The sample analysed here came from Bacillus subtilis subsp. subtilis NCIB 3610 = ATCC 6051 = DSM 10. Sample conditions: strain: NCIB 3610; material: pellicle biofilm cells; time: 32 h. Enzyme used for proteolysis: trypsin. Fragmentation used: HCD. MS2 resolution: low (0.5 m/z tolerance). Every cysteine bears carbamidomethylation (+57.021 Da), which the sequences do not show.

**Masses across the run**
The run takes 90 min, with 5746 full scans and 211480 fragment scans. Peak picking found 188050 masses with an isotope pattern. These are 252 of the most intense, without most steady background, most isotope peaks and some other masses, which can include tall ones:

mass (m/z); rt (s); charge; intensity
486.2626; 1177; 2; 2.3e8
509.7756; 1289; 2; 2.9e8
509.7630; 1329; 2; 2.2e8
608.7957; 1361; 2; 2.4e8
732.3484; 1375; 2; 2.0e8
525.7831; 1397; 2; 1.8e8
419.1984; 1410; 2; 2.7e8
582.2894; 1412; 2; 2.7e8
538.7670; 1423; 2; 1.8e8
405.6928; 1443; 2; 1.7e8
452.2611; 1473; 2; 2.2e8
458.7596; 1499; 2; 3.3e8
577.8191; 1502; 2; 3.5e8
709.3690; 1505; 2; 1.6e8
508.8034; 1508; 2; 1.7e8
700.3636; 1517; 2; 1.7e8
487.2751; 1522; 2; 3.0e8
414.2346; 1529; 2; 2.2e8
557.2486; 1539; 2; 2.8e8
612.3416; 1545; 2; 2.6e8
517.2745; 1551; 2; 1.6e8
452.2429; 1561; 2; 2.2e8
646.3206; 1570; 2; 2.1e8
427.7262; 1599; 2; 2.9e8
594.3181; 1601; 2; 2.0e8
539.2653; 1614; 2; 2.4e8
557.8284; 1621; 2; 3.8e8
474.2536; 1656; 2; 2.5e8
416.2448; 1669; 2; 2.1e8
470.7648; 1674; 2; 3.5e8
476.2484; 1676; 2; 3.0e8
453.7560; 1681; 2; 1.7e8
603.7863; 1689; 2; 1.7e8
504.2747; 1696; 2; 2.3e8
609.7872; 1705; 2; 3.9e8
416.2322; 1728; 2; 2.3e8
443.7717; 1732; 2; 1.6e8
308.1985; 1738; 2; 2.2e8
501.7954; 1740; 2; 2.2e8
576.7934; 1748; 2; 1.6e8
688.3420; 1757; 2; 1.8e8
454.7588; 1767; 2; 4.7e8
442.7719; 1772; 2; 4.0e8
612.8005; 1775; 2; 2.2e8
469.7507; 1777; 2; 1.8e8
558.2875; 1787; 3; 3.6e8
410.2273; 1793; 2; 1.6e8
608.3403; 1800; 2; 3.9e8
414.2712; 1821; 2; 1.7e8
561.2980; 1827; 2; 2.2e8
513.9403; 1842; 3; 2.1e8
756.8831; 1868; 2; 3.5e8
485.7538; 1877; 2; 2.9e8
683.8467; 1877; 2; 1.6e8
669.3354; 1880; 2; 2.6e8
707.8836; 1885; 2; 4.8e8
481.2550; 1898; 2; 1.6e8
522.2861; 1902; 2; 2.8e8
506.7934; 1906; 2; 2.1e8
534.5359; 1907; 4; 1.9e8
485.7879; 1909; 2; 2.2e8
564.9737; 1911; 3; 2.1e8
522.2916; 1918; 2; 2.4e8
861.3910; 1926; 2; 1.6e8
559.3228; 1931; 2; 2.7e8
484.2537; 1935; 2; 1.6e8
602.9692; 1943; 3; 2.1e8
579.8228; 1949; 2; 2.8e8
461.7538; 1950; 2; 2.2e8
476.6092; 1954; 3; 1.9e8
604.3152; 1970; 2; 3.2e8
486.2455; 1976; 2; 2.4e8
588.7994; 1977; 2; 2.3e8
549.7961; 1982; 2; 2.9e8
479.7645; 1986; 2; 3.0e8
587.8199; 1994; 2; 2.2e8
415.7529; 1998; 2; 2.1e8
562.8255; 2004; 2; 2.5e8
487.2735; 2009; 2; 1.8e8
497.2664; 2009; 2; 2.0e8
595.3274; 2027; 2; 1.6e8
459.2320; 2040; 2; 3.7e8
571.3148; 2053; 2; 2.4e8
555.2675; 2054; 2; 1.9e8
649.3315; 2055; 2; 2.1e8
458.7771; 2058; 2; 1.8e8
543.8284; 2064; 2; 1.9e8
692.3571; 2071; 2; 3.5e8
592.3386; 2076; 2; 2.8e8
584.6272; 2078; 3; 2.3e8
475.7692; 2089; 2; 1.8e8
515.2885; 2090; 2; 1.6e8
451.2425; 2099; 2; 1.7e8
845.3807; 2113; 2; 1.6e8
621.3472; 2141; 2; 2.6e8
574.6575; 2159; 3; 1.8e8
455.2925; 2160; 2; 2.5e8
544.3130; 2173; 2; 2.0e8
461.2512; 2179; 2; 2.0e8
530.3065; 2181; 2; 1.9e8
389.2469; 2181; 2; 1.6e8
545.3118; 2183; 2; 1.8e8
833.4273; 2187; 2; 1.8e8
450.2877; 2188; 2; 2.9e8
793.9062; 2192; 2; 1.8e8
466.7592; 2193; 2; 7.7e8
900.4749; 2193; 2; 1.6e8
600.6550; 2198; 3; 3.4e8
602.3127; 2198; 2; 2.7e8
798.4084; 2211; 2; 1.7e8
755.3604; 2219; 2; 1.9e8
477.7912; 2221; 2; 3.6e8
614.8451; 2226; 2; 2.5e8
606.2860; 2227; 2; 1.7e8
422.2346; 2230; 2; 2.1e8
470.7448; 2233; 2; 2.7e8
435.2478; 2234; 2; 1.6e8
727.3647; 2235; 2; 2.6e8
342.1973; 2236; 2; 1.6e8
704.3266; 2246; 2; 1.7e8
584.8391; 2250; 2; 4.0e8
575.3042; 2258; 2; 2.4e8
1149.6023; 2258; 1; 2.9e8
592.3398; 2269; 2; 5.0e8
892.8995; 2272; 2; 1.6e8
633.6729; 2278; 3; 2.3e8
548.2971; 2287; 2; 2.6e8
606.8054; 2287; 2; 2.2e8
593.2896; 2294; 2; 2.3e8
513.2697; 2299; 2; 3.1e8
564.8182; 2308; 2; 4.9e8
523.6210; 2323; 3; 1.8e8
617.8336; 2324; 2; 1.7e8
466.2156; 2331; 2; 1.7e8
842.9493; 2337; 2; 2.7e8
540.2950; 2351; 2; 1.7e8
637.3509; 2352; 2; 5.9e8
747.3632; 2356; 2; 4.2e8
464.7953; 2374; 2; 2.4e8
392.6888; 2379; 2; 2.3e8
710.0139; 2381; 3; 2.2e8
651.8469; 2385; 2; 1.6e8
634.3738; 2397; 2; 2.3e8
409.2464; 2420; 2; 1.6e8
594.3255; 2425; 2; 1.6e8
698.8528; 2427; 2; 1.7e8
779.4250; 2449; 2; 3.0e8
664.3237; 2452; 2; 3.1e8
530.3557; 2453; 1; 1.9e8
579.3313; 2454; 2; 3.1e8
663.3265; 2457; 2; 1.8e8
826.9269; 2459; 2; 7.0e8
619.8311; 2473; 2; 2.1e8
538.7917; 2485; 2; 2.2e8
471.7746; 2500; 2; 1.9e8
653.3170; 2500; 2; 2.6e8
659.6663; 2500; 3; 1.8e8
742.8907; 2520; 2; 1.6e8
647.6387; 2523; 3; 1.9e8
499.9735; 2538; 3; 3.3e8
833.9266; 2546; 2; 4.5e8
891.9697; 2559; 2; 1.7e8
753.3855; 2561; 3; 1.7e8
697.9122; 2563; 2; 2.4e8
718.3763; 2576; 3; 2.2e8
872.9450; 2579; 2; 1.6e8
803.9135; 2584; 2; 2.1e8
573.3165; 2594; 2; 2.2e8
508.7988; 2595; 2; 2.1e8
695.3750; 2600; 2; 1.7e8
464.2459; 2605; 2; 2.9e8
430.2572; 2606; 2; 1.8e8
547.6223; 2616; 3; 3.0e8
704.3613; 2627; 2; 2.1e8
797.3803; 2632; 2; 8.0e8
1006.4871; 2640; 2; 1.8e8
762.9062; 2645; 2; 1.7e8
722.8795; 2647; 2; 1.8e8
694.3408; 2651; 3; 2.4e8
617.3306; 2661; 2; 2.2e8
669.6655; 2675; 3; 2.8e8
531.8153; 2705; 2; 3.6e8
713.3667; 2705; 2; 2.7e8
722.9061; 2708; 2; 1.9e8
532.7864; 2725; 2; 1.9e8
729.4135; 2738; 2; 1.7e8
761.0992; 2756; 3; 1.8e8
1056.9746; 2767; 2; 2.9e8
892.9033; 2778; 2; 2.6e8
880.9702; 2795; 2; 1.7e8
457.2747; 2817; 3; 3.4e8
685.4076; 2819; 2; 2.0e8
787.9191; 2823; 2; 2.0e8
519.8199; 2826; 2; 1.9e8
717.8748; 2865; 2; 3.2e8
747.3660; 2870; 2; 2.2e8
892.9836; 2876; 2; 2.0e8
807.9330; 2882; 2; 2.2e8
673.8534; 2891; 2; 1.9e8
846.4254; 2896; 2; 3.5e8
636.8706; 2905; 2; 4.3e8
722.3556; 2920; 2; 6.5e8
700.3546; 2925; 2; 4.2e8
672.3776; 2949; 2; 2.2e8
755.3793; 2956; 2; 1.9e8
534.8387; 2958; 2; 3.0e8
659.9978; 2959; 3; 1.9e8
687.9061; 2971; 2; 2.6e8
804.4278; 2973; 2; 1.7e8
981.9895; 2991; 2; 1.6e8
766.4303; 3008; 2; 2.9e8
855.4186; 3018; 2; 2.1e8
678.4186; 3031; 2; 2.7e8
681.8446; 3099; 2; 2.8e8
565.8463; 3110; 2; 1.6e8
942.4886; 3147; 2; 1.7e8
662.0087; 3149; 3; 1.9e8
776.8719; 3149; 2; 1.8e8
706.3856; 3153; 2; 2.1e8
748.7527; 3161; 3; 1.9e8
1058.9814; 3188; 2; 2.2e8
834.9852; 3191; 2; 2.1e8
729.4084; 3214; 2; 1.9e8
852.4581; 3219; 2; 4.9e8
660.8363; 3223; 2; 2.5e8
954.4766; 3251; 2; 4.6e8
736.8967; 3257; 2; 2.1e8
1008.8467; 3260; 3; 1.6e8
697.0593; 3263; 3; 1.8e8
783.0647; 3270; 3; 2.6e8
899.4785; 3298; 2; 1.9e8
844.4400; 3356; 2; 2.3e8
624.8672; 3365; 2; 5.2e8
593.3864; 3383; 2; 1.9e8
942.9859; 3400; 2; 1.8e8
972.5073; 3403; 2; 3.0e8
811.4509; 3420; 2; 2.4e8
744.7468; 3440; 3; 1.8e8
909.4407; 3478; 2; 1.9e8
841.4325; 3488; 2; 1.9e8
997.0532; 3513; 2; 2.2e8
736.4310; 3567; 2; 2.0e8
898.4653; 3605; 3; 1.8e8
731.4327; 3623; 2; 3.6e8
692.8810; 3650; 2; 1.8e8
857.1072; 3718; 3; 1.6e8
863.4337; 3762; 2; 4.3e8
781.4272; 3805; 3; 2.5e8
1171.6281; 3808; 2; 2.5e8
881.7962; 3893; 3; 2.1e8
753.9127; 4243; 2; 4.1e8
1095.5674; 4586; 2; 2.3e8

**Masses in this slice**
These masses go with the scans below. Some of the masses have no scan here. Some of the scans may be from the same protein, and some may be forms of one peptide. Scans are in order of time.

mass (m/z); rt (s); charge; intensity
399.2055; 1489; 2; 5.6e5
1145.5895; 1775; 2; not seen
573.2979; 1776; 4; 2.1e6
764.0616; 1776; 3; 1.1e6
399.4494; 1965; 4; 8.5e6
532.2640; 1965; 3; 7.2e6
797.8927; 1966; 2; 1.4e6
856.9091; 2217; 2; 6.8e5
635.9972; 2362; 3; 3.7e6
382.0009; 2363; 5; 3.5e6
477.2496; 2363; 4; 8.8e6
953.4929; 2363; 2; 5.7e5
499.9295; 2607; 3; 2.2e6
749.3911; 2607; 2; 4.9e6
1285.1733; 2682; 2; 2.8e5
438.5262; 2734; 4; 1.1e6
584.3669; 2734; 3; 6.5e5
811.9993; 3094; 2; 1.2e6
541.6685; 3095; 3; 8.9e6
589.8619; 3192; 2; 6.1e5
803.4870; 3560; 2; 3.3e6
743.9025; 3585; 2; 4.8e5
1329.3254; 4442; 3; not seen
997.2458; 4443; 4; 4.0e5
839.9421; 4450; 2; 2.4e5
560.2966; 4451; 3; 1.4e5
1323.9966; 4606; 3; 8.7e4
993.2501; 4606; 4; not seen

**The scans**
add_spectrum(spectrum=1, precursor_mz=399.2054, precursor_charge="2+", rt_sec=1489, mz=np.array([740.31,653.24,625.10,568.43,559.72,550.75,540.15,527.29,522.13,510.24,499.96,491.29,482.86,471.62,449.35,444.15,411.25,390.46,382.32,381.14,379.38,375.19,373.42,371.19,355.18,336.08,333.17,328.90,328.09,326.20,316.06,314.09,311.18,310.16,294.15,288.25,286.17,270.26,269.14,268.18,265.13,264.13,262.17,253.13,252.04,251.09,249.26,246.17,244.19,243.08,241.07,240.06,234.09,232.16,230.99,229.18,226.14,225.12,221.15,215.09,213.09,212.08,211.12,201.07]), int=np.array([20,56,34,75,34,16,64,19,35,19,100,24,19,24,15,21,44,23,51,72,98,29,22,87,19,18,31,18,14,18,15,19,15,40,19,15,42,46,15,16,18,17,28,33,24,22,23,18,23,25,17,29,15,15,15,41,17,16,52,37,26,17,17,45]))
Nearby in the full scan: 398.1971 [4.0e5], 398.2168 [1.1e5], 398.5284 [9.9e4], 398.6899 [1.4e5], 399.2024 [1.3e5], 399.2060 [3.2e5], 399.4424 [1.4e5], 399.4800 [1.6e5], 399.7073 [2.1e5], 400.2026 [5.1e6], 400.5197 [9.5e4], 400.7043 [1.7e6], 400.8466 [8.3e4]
Annotated peaks: no ion series assigned
Leading candidate: unknown

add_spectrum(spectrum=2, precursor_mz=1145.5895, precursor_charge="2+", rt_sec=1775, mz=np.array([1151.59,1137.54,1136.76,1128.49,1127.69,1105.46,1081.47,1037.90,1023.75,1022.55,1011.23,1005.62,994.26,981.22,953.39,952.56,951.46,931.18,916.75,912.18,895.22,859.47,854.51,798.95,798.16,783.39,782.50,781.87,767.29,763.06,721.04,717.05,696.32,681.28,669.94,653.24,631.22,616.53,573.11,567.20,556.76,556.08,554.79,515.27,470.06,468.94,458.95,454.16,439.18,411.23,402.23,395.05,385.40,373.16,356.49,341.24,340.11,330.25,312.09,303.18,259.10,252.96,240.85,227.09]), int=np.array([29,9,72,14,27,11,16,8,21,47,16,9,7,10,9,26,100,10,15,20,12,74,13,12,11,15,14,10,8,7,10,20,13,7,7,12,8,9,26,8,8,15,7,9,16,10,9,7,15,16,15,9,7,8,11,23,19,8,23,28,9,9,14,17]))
Annotated peaks:
303.18  y2
402.23  y3
515.27  y4
854.51  y7
951.46  y8
1022.55  y9
1151.59  y10
859.47  y15^2
458.95  b4
573.11  b5
912.18  b8
1011.23  b9
631.22  y11-H2O^2
312.09  b3-H2O
556.08  b5-NH3
653.24  b6-NH3
895.22  b8-NH3
994.26  b9-NH3
1136.76  parent-H2O^2
952.56  y8 13C
Leading candidate: EAEENPELVQEAPHTTIVKR (prob. 0.99)
Source protein: Probable glycine dehydrogenase (decarboxylating) subunit 2 (gcvPB, P54377)

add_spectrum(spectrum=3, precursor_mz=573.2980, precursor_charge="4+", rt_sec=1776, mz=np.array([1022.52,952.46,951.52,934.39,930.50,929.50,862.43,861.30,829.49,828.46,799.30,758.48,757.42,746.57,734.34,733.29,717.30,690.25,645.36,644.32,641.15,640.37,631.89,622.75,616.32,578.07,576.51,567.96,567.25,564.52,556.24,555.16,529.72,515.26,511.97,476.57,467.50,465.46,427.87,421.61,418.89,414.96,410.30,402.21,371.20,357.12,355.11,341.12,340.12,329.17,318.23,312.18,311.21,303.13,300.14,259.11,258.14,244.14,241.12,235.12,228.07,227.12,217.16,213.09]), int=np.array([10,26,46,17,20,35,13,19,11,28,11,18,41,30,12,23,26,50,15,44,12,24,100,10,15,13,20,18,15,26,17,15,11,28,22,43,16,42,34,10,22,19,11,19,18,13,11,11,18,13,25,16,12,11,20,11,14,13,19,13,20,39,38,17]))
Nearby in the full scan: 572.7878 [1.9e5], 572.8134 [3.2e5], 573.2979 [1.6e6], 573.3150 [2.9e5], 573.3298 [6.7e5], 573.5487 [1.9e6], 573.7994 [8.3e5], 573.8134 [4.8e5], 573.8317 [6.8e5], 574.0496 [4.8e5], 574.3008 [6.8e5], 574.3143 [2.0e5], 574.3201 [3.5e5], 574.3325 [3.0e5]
The same neutral mass as scan 2, at another charge and at about the same time. Recurring here: that scan's y2, y3, y4, y8 and y9.
Annotated peaks:
303.13  y2
402.21  y3
515.26  y4
616.32  y5
717.30  y6
427.87  y7^2
951.52  y8
476.57  y8^2
1022.52  y9
511.97  y9^2
576.51  y10^2
640.37  y11^2
690.25  y12^2
746.57  y13^2
799.30  b7
555.16  b5-H2O
952.46  y8 13C
Leading candidate: EAEENPELVQEAPHTTIVKR (prob. 0.99)
Source protein: Probable glycine dehydrogenase (decarboxylating) subunit 2 (gcvPB, P54377)

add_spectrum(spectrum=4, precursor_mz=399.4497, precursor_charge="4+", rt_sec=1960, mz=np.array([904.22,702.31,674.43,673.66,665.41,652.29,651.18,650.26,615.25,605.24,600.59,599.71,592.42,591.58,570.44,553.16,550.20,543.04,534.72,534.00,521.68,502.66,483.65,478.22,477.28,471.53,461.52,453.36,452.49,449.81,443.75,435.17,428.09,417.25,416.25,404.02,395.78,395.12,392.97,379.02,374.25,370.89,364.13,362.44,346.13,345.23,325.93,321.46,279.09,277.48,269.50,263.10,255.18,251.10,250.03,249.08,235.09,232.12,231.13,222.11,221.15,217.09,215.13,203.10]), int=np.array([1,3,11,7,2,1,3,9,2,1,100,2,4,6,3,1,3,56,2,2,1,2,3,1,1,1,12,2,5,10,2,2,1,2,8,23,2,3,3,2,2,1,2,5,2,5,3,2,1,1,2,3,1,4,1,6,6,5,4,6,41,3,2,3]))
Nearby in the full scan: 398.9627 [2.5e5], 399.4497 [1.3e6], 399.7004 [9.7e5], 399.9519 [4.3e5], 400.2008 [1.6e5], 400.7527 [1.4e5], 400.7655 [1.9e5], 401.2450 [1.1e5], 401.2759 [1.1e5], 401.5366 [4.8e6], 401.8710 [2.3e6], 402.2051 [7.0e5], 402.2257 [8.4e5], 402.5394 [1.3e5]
Annotated peaks:
232.12  y2
345.23  y3
416.25  y4
650.26  y6
325.93  y6^2
404.02  y7^2
461.52  y8^2
543.04  y9^2
600.59  y10^2
249.08  b2
231.13  b2-H2O
221.15  a2
417.25  y4 13C
651.18  y6 13C
Leading candidate: FTFDYDRPHAIGR (prob. 0.99)
Source protein: Probable glycine dehydrogenase (decarboxylating) subunit 2 (gcvPB, P54377)

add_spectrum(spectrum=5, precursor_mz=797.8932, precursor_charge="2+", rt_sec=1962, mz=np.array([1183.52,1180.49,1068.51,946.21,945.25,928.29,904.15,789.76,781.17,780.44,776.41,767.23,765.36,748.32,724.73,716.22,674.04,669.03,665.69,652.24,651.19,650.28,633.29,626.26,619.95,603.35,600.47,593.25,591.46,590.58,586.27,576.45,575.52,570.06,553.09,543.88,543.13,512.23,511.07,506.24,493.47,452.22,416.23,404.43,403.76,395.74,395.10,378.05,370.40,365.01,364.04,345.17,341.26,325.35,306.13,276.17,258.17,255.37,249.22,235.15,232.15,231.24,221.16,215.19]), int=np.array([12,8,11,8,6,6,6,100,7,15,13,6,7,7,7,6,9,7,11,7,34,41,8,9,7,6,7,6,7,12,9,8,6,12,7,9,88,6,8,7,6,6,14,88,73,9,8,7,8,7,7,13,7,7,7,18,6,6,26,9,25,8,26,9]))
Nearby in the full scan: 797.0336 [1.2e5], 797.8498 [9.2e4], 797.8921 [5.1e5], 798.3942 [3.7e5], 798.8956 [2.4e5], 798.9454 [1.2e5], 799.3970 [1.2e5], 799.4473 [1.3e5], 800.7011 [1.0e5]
Same neutral mass as scan 4, in a different charge state and at about the same time. The peaks in common include scan 4's b2, y2, y3, y4, y6, y7^2, y9^2 and y10^2.
Annotated peaks:
232.15  y2
345.17  y3
416.23  y4
650.28  y6
403.76  y7^2
543.13  y9^2
600.47  y10^2
249.22  b2
511.07  b4
945.25  b7
215.19  y2-NH3
633.29  y6-NH3
231.24  b2-H2O
378.05  b3-H2O
928.29  b7-NH3
221.16  a2
674.04  y11^2 or b5
789.76  parent-NH3^2
Leading candidate: FTFDYDRPHAIGR (prob. 0.99)
Source protein: Probable glycine dehydrogenase (decarboxylating) subunit 2 (gcvPB, P54377)

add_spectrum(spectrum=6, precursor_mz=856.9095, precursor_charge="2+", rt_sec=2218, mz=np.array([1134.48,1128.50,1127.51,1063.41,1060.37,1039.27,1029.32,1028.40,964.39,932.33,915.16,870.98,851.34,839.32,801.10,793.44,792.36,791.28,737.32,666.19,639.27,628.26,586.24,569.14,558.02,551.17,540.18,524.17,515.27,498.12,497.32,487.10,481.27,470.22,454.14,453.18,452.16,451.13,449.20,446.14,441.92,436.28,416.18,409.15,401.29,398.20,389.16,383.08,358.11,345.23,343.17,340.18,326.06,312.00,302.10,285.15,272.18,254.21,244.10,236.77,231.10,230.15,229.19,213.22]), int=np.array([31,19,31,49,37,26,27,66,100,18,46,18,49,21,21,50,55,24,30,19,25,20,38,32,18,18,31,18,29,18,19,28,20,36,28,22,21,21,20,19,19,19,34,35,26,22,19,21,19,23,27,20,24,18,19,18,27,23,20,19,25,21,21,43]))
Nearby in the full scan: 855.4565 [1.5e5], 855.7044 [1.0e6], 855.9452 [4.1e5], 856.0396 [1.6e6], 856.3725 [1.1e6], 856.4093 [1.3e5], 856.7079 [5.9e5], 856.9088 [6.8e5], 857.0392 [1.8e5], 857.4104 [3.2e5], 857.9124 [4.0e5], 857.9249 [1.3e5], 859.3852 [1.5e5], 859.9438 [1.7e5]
Annotated peaks:
453.18  y3
1028.40  y8
1127.51  y9
272.18  b3
401.29  b4
515.27  b5
586.24  b6
254.21  b3-H2O
383.08  b4-H2O
569.14  b6-NH3
244.10  a3
1029.32  y8 13C
1128.50  y9 13C
Leading candidate: AVTENAVLNANYMM(+15.99)R (prob. 0.50); AVTENAVLNANYM(+15.99)MR (prob. 0.50)
The peaks do not settle the modification site.
Source protein: Probable glycine dehydrogenase (decarboxylating) subunit 2 (gcvPB, P54377)

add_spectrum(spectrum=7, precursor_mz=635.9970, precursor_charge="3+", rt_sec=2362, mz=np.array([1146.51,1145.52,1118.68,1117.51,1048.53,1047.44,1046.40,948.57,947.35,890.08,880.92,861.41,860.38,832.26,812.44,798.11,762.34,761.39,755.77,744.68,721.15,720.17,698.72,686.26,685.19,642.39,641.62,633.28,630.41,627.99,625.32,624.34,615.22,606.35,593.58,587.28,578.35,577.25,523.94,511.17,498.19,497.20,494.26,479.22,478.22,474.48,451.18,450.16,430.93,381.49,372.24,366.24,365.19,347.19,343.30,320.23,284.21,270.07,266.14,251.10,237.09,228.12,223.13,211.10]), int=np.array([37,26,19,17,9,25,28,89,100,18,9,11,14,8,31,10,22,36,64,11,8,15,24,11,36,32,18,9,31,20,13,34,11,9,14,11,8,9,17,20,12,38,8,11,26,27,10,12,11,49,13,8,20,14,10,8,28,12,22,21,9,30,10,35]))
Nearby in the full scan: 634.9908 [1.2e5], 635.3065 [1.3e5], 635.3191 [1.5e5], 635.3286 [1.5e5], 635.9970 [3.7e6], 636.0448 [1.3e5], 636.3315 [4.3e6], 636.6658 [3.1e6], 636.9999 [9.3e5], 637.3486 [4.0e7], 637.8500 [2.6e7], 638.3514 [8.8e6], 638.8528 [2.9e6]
Annotated peaks:
284.21  y2
511.17  y4
624.34  y5
761.39  y6
860.38  y7
430.93  y7^2
228.12  b2
497.20  b5
685.19  b7
343.30  b7^2
832.26  b8
947.35  b9
474.48  b9^2
1046.40  b10
523.94  b10^2
1145.52  b11
641.62  b12^2
755.77  b14^2
880.92  b16^2
266.14  y2-H2O
494.26  y4-NH3
606.35  y5-H2O
211.10  b2-NH3
365.19  b4-NH3
498.19  b5 13C
625.32  y5 13C
686.26  b7 13C
762.34  y6 13C
Leading candidate: ARPGDMGFDVVHLNLHK (prob. 0.99)
Source protein: Probable glycine dehydrogenase (decarboxylating) subunit 2 (gcvPB, P54377)

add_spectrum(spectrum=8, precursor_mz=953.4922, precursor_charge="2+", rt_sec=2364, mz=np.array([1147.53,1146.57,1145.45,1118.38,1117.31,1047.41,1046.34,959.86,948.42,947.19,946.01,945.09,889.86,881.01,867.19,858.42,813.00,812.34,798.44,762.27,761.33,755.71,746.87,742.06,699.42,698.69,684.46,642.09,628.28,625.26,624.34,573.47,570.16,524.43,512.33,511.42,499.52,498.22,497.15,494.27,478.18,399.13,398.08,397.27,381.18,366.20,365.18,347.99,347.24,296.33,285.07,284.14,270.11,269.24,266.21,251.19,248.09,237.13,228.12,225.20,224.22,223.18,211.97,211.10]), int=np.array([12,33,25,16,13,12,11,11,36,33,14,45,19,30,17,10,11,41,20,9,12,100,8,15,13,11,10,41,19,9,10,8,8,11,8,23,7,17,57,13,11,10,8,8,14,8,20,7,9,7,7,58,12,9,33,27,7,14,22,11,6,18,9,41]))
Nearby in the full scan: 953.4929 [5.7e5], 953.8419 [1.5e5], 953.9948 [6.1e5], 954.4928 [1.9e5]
Same neutral mass as scan 7, at another charge and at about the same time. The peaks in common include that scan's b9, b10, b11, b12^2, y2, y4, y5 and y6.
Annotated peaks:
284.14  y2
397.27  y3
511.42  y4
624.34  y5
761.33  y6
228.12  b2
497.15  b5
628.28  b6
947.19  b9
1046.34  b10
1145.45  b11
573.47  b11^2
642.09  b12^2
266.21  y2-H2O
494.27  y4-NH3
211.10  b2-NH3
365.18  b4-NH3
498.22  b5 13C
512.33  y4 13C
Leading candidate: ARPGDMGFDVVHLNLHK (prob. 0.99)
Source protein: Probable glycine dehydrogenase (decarboxylating) subunit 2 (gcvPB, P54377)

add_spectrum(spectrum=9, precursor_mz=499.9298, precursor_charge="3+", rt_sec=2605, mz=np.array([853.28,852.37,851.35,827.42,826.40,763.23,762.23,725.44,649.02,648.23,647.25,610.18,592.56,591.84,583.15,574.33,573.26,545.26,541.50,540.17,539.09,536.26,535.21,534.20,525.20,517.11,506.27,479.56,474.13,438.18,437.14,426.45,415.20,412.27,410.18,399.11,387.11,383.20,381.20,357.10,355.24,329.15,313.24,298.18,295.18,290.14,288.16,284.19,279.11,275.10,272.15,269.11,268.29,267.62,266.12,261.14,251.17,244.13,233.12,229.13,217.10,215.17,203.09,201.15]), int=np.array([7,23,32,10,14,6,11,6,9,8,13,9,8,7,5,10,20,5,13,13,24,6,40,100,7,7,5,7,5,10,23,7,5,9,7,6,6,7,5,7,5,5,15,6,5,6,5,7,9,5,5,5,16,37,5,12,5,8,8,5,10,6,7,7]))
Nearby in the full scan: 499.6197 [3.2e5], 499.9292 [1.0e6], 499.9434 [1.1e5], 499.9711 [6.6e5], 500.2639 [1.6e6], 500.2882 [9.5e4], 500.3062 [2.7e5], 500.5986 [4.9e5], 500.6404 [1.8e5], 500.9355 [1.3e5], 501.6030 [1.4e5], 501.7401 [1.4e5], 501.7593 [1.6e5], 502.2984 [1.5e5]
Annotated peaks:
290.14  y2
437.14  y3
534.20  y4
267.62  y4^2
647.25  y5
762.23  y6
313.24  b3
410.18  b4
573.26  b5
851.35  b7
295.18  b3-H2O
535.21  y4 13C
574.33  b5 13C
763.23  y6 13C
Leading candidate: KLAPYYDLPFDR (prob. 0.99)
Source protein: Probable glycine dehydrogenase (decarboxylating) subunit 2 (gcvPB, P54377)

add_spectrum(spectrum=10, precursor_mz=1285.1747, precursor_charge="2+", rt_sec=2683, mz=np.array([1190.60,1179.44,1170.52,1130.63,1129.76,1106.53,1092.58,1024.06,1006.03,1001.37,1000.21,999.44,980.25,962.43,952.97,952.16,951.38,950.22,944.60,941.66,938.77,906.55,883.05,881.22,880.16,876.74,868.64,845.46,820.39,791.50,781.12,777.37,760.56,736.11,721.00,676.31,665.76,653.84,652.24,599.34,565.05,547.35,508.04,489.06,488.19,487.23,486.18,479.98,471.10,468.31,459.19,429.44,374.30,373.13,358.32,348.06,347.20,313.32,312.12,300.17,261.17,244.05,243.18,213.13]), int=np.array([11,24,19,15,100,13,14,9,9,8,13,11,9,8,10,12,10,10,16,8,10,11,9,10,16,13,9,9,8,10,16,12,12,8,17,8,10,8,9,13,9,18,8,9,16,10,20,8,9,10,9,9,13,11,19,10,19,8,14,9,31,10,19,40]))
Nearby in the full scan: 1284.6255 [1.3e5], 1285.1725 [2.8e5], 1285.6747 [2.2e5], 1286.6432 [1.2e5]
Annotated peaks:
347.20  y3
547.35  y5
676.31  y6
944.60  y19^2
980.25  y20^2
1129.76  y23^2
213.13  b2
312.12  b3
1092.58  b11
791.50  a8
Leading candidate: VIVPDSAHGTN(+0.98)PASATVAGFETVTVK (prob. 0.65)
Source protein: Probable glycine dehydrogenase (decarboxylating) subunit 2 (gcvPB, P54377), if the peptide is right

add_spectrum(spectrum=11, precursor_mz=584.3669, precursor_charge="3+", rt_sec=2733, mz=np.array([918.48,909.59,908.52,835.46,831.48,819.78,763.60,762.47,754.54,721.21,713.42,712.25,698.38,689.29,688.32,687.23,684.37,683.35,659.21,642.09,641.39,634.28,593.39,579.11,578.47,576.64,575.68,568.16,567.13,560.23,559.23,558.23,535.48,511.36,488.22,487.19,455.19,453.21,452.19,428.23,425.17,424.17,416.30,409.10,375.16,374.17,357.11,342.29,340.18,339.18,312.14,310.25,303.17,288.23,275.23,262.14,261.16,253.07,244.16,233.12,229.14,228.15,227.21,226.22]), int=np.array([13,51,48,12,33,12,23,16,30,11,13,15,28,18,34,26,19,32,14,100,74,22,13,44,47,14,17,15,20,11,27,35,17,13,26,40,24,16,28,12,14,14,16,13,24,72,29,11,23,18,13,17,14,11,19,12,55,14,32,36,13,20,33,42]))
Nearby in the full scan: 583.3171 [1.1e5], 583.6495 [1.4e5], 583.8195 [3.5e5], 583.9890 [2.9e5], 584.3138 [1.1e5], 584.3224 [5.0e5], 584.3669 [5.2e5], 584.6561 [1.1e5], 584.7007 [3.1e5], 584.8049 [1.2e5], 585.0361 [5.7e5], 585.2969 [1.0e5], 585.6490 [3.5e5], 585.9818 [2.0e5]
Annotated peaks:
374.17  y3
487.19  y4
683.35  y6
342.29  y6^2
908.52  y8
455.19  y8^2
511.36  y9^2
641.39  y11^2
698.38  y12^2
754.54  y13^2
357.11  b3
567.13  b5
452.19  b4-H2O
712.25  b6-H2O
244.16  y4^2 or b2
578.47  parent-H2O^3
375.16  y3 13C
Leading candidate: QDLIPYLPKPVLVKK (prob. 0.99)
Source protein: Probable glycine dehydrogenase (decarboxylating) subunit 2 (gcvPB, P54377)

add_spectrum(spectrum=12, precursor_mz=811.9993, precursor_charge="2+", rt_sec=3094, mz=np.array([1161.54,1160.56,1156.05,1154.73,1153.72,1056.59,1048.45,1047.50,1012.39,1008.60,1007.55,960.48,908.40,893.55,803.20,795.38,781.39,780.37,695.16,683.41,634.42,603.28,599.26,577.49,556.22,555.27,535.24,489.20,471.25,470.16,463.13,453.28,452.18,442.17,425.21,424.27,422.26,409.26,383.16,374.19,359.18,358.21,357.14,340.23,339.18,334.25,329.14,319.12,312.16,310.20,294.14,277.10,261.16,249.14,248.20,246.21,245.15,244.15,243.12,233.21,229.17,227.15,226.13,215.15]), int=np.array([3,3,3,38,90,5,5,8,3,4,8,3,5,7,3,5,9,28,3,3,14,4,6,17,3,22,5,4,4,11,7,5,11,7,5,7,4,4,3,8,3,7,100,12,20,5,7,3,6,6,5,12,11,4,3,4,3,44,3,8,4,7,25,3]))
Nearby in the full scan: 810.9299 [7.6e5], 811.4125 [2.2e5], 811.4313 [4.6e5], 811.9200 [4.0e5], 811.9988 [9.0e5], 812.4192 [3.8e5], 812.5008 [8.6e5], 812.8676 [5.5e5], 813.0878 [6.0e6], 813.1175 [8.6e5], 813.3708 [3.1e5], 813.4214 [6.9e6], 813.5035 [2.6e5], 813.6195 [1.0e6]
Relative to scan 11, this peptide measures about 128.09 Da lighter. Shared peaks include that scan's b3. Shifted by that mass, divided by the ion's charge: that scan's y3 to 246.21 (y2 here), y4 to 359.18 (y3 here), y6 to 555.27 (y5 here), y8 to 780.37 (y7 here), y11^2 to 577.49 (y10^2 here).
Annotated peaks:
246.21  y2
359.18  y3
555.27  y5
683.41  y6
780.37  y7
893.55  y8
1056.59  y9
1153.72  y10
577.49  y10^2
244.15  b2
357.14  b3
470.16  b4
229.17  y2-NH3
226.13  b2-H2O
339.18  b3-H2O
452.18  b4-H2O
329.14  a3
442.17  a4
358.21  b3 13C
471.25  b4 13C
556.22  y5 13C
781.39  y7 13C
1154.73  y10 13C
Leading candidate: QDLIPYLPKPVLVK (prob. 0.99)
Source protein: Probable glycine dehydrogenase (decarboxylating) subunit 2 (gcvPB, P54377)

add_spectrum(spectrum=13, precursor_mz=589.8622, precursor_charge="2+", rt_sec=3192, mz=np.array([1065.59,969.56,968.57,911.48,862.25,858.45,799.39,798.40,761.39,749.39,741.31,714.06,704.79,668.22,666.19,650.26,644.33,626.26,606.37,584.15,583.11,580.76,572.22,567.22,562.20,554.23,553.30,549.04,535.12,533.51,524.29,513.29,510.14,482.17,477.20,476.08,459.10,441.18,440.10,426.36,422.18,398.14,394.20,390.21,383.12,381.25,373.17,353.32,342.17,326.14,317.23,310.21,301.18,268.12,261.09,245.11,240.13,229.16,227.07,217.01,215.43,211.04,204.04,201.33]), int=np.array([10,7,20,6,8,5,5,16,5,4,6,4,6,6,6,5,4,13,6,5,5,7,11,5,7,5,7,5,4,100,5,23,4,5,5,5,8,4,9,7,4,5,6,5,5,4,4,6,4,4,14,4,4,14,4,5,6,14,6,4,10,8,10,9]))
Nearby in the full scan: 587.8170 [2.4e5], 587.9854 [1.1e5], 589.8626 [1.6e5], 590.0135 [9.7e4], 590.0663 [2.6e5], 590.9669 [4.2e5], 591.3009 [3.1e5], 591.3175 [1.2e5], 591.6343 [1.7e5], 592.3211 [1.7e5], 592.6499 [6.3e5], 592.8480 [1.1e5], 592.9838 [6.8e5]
Annotated peaks:
204.04  y2
317.23  y3
513.29  y5
626.26  y6
741.31  y7
798.40  y8
911.48  y9
968.57  y10
1065.59  y11
533.51  y11^2
211.04  b2
268.12  b3
381.25  b4
553.30  b6
240.13  a3
799.39  y8 13C
969.56  y10 13C
Leading candidate: IPGLGDIPVLGK (prob. 0.99)
Source protein: Guanosine ABC transporter permease protein NupQ (nupQ, O05255)

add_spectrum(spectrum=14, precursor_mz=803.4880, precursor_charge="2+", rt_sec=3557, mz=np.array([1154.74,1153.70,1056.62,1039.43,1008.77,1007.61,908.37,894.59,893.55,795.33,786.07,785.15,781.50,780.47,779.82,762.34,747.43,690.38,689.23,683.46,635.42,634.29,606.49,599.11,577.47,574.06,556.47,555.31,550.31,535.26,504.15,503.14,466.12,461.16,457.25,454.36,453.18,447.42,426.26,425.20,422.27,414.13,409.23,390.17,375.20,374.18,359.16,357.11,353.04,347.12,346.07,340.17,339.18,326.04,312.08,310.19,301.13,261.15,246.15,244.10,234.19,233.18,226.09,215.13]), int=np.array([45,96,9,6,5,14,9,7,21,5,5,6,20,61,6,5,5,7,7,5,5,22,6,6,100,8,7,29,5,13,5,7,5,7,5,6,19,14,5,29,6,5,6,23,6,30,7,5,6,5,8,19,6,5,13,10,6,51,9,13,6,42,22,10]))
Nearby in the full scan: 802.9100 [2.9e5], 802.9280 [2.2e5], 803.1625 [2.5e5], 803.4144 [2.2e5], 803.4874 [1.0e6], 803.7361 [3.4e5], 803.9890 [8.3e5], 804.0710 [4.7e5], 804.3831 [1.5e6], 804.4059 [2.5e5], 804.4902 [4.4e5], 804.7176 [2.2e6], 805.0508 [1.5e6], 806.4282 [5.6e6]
Relative to scan 12, this peptide measures about 17.02 Da lighter. Recurring here: that scan's y3, y5, y6, y7, y8, y9, y10 and y10^2. Shifted by that mass: scan 12's b3 to 340.17, b4 to 453.18.
Annotated peaks:
246.15  y2
359.16  y3
555.31  y5
683.46  y6
780.47  y7
893.55  y8
447.42  y8^2
1056.62  y9
1153.70  y10
577.47  y10^2
340.17  b3
453.18  b4
550.31  b5
312.08  a3
425.20  a4
454.36  b4 13C
556.47  y5 13C
781.50  y7 13C
894.59  y8 13C
1154.74  y10 13C
Leading candidate: (-17.03)-QDLIPYLPKPVLVK (prob. 0.99)
Source protein: Probable glycine dehydrogenase (decarboxylating) subunit 2 (gcvPB, P54377)

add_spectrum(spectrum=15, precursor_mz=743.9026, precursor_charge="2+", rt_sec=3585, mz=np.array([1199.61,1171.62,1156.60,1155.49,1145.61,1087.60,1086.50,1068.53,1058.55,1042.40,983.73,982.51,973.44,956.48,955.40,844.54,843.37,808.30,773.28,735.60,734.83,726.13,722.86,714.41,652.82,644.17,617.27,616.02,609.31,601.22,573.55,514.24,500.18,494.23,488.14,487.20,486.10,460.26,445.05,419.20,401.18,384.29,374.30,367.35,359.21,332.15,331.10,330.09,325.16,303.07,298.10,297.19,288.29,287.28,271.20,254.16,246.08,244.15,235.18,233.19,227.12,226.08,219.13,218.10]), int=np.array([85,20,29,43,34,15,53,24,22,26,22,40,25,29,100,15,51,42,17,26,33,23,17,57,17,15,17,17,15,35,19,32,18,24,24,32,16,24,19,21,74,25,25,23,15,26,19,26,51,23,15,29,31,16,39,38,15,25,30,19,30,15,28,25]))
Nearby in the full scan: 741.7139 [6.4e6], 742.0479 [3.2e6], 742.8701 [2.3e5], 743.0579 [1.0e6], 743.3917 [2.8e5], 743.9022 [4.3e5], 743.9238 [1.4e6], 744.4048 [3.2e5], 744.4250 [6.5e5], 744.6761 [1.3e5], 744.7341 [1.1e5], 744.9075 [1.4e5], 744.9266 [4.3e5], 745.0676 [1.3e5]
Annotated peaks:
218.10  y2
494.23  y4
609.31  y5
808.30  y7
955.40  y8
1068.53  y9
1155.49  y10
332.15  b3
419.20  b4
401.18  b4-H2O
514.24  b5-H2O
734.83  parent-H2O^2
956.48  y8 13C
Leading candidate: ALFSIFAQDYLAK (prob. 0.99)
Source protein: Spore coat protein I (cotI, O34656)

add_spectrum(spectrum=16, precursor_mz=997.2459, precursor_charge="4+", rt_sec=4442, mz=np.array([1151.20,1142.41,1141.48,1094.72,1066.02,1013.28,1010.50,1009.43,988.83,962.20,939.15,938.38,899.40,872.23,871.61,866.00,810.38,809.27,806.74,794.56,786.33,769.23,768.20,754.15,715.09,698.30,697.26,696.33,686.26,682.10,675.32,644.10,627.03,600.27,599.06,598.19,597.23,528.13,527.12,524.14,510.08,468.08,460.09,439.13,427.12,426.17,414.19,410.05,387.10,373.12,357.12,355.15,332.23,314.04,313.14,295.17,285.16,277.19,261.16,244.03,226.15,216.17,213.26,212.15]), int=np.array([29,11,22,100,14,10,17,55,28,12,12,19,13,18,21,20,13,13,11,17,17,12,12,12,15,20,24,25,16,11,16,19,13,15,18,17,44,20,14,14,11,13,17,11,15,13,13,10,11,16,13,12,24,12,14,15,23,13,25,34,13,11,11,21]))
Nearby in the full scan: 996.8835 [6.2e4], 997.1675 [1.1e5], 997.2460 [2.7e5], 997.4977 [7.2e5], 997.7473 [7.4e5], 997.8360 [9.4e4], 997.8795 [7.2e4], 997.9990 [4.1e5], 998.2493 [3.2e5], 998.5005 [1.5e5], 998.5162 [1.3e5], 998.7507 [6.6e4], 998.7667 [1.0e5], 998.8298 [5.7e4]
Annotated peaks:
261.16  y3
332.23  y4
460.09  y5
597.23  y6
696.33  y7
809.27  y8
938.38  y9
1009.43  y10
285.16  b3
414.19  b4
644.10  b6
715.09  b7
786.33  b8
899.40  b9
244.03  y3-NH3
1141.48  b11-H2O or y21-H2O^2
598.19  y6 13C
1010.50  y10 13C
Leading candidate: AVNEETAALM(+15.99)LTNPNTLGLFEEQITEMAEIVHQAGGK (prob. 0.80); AVNEETAALMLTNPNTLGLFEEQITEM(+15.99)AEIVHQAGGK (prob. 0.20)
The peaks do not settle the modification site.
Source protein: Probable glycine dehydrogenase (decarboxylating) subunit 2 (gcvPB, P54377)

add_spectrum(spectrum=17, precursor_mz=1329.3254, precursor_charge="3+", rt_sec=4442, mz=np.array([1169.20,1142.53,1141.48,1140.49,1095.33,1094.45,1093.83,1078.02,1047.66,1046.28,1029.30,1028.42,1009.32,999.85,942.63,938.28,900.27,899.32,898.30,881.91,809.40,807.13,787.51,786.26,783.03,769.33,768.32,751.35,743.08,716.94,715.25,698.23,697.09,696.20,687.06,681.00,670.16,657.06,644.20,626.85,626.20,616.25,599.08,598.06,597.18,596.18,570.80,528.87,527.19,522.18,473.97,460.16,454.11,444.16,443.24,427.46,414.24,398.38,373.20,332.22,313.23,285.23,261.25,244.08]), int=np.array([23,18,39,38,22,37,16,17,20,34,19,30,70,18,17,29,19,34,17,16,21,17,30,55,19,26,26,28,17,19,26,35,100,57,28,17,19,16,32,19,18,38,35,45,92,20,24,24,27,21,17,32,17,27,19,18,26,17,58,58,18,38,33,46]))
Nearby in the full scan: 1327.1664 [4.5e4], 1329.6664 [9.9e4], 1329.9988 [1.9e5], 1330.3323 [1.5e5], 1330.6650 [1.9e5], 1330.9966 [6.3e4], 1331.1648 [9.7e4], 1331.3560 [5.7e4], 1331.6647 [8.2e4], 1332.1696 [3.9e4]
Annotated peaks:
261.25  y3
332.22  y4
460.16  y5
597.18  y6
696.20  y7
809.40  y8
938.28  y9
1140.49  y11
570.80  y11^2
1094.45  y20^2
285.23  b3
414.24  b4
644.20  b6
715.25  b7
786.26  b8
899.32  b9
1046.28  b10
626.20  b6-H2O
768.32  b8-H2O
769.33  b8-NH3
1028.42  b10-H2O
1009.32  y10 or y18^2
1141.48  b11-H2O or y21-H2O^2
598.06  y6 13C
900.27  b9 13C
1029.30  b10-H2O 13C
Leading candidate: AVNEETAALM(+15.99)LTNPNTLGLFEEQITEMAEIVHQAGGK (prob. 0.90)
Source protein: Probable glycine dehydrogenase (decarboxylating) subunit 2 (gcvPB, P54377)

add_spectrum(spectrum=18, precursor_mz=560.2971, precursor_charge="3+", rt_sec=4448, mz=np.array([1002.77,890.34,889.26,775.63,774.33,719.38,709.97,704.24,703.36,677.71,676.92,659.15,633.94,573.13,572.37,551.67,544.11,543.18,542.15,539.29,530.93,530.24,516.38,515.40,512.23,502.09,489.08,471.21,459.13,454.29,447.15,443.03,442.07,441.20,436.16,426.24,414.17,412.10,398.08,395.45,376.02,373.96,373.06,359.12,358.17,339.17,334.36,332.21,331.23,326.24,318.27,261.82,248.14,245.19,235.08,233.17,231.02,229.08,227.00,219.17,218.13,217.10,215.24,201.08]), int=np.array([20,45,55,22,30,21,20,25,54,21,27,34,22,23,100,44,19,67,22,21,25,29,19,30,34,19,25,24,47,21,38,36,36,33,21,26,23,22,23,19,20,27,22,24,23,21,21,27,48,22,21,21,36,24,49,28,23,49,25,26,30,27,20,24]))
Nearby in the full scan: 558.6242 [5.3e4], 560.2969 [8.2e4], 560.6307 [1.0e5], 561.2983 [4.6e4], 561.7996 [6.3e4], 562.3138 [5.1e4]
Annotated peaks:
218.13  y2
331.23  y3
572.37  y5
703.36  y6
774.33  y7
889.26  y8
775.63  y14^2
231.02  b2
530.24  b5
201.08  y2-NH3
512.23  b5-H2O
441.20  y4-H2O or b4-H2O
459.13  y4 or b4
502.09  y9^2 or a5
704.24  y6 13C
Leading candidate: ETLDAFIDAMIQIAK (prob. 0.99)
Source protein: Probable glycine dehydrogenase (decarboxylating) subunit 2 (gcvPB, P54377)

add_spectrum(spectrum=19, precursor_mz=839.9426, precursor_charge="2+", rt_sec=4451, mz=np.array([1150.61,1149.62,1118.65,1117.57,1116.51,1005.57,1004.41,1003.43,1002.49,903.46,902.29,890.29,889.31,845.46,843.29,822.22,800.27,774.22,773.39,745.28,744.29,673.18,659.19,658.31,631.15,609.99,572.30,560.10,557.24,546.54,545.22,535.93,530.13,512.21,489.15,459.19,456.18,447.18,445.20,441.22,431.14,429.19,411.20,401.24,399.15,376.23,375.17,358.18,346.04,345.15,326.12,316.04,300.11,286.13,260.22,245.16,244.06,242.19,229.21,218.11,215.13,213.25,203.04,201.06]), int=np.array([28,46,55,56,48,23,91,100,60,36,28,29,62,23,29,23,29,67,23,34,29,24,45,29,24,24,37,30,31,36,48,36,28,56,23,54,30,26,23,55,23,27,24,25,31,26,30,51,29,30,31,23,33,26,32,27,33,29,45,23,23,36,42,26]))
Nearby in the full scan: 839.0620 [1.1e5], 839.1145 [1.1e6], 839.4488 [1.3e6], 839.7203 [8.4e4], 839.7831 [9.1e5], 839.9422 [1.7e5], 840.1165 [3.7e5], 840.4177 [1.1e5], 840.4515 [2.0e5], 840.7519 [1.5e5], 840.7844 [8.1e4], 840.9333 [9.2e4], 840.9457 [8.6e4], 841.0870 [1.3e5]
The same neutral mass as scan 18, at another charge and at about the same time. Shared peaks include scan 18's b5, y2, y5, y7 and y8.
Annotated peaks:
218.11  y2
572.30  y5
774.22  y7
889.31  y8
445.20  y8^2
1002.49  y9
1149.62  y10
530.13  b5
201.06  y2-NH3
326.12  b3-H2O
512.21  b5-H2O
659.19  b6-H2O
203.04  a2
316.04  a3
431.14  a4
441.22  y4-H2O or b4-H2O
459.19  y4 or b4
890.29  y8 13C
1150.61  y10 13C
Leading candidate: ETLDAFIDAMIQIAK (prob. 0.99)
Source protein: Probable glycine dehydrogenase (decarboxylating) subunit 2 (gcvPB, P54377)

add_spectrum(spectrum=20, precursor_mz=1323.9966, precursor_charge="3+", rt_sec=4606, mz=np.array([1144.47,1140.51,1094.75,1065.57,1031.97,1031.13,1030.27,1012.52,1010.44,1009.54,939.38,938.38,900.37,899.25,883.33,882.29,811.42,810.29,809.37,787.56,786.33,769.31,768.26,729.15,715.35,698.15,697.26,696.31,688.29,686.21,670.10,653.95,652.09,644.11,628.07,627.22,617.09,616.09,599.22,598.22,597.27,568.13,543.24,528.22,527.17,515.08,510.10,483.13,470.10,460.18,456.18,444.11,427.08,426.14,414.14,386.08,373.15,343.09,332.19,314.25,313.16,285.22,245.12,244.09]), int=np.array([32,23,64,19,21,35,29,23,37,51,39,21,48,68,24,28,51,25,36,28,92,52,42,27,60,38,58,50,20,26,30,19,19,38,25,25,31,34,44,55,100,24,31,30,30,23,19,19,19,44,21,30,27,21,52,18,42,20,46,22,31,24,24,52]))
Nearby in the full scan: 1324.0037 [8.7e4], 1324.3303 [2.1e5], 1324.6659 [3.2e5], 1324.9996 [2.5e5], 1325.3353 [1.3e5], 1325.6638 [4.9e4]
Relative to scan 17, the neutral mass is about 15.99 Da lighter. The peaks in common include that scan's b9, y4, y5, y6, y7, y8, y9 and y11.
Annotated peaks:
332.19  y4
460.18  y5
597.27  y6
696.31  y7
809.37  y8
938.38  y9
1009.54  y10
1140.51  y11
1065.57  y19^2
285.22  b3
414.14  b4
543.24  b5
644.11  b6
715.35  b7
786.33  b8
899.25  b9
627.22  b6-NH3
697.26  b7-H2O
768.26  b8-H2O
769.31  b8-NH3
882.29  b9-NH3
1012.52  b10-H2O
900.37  b9 13C
1010.44  y10 13C
Leading candidate: AVNEETAALMLTNPNTLGLFEEQITEMAEIVHQAGGK (prob. 0.99)
Source protein: Probable glycine dehydrogenase (decarboxylating) subunit 2 (gcvPB, P54377)

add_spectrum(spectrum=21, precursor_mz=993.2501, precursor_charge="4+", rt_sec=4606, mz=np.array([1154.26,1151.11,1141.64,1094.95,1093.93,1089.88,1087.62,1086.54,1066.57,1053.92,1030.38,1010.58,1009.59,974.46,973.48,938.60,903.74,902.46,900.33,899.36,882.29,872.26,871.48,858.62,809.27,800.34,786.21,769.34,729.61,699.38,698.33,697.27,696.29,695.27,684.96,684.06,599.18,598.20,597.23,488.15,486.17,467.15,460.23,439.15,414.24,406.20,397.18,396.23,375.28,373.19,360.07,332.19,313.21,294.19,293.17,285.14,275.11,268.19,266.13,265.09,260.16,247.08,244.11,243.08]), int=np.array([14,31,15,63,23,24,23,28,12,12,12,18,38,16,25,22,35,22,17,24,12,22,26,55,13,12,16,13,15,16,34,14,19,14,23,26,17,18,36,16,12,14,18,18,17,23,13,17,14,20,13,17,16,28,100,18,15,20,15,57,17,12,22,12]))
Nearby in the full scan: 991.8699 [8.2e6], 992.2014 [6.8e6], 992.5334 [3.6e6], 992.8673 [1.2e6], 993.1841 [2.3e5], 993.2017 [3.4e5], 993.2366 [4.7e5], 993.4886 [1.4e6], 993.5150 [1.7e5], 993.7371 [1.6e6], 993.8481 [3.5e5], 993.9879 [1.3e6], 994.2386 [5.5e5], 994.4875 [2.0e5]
Same neutral mass as scan 20, at another charge and at about the same time. Recurring here: scan 20's b9, y4, y5, y6, y7, y8, y9 and y10.
Annotated peaks:
332.19  y4
460.23  y5
597.23  y6
696.29  y7
809.27  y8
938.60  y9
1009.59  y10
1093.93  y20^2
285.14  b3
414.24  b4
786.21  b8
899.36  b9
1030.38  b10
243.08  y3-H2O
244.11  y3-NH3
268.19  b3-NH3
698.33  b7-NH3
769.34  b8-NH3
598.20  y6 13C
699.38  b7-NH3 13C
900.33  b9 13C
1010.58  y10 13C
Leading candidate: AVNEETAALMLTNPNTLGLFEEQITEMAEIVHQAGGK (prob. 0.90)
Source protein: Probable glycine dehydrogenase (decarboxylating) subunit 2 (gcvPB, P54377)

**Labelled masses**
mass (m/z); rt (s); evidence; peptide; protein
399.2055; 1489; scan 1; unknown; -
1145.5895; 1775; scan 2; EAEENPELVQEAPHTTIVKR; gcvPB
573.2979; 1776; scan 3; EAEENPELVQEAPHTTIVKR; gcvPB
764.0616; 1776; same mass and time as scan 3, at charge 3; EAEENPELVQEAPHTTIVKR; gcvPB
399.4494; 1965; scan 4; FTFDYDRPHAIGR; gcvPB
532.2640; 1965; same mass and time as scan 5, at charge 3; FTFDYDRPHAIGR; gcvPB
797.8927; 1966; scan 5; FTFDYDRPHAIGR; gcvPB
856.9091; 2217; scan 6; AVTENAVLNANYMM(+15.99)R (site uncertain); gcvPB
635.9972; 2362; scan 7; ARPGDMGFDVVHLNLHK; gcvPB
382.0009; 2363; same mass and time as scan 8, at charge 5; ARPGDMGFDVVHLNLHK; gcvPB
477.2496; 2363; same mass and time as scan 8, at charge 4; ARPGDMGFDVVHLNLHK; gcvPB
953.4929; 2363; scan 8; ARPGDMGFDVVHLNLHK; gcvPB
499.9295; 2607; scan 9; KLAPYYDLPFDR; gcvPB
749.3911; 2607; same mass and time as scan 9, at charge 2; KLAPYYDLPFDR; gcvPB
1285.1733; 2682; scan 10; VIVPDSAHGTN(+0.98)PASATVAGFETVTVK (uncertain); gcvPB, if the peptide is right
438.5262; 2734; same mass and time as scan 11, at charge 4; QDLIPYLPKPVLVKK; gcvPB
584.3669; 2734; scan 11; QDLIPYLPKPVLVKK; gcvPB
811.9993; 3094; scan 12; QDLIPYLPKPVLVK; gcvPB
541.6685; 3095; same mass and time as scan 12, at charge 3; QDLIPYLPKPVLVK; gcvPB
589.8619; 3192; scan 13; IPGLGDIPVLGK; nupQ
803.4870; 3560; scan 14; (-17.03)-QDLIPYLPKPVLVK; gcvPB
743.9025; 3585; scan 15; ALFSIFAQDYLAK; cotI
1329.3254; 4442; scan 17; AVNEETAALM(+15.99)LTNPNTLGLFEEQITEMAEIVHQAGGK; gcvPB
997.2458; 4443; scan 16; AVNEETAALM(+15.99)LTNPNTLGLFEEQITEMAEIVHQAGGK (site uncertain); gcvPB
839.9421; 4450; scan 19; ETLDAFIDAMIQIAK; gcvPB
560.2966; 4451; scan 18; ETLDAFIDAMIQIAK; gcvPB
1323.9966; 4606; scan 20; AVNEETAALMLTNPNTLGLFEEQITEMAEIVHQAGGK; gcvPB
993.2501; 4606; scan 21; AVNEETAALMLTNPNTLGLFEEQITEMAEIVHQAGGK; gcvPB

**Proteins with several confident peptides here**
- Scans 2, 3, 4, 5, 6, 7, 8, 9, 11, 12, 14, 16, 17, 18, 19, 20 and 21: 9 peptides of Probable glycine dehydrogenase (decarboxylating) subunit 2 (gcvPB, P54377). These scans cover residues 206-242, 257-273, 293-307, 311-323, 351-377 and 435-469 of its 488 residues. Scan 10 may belong here too.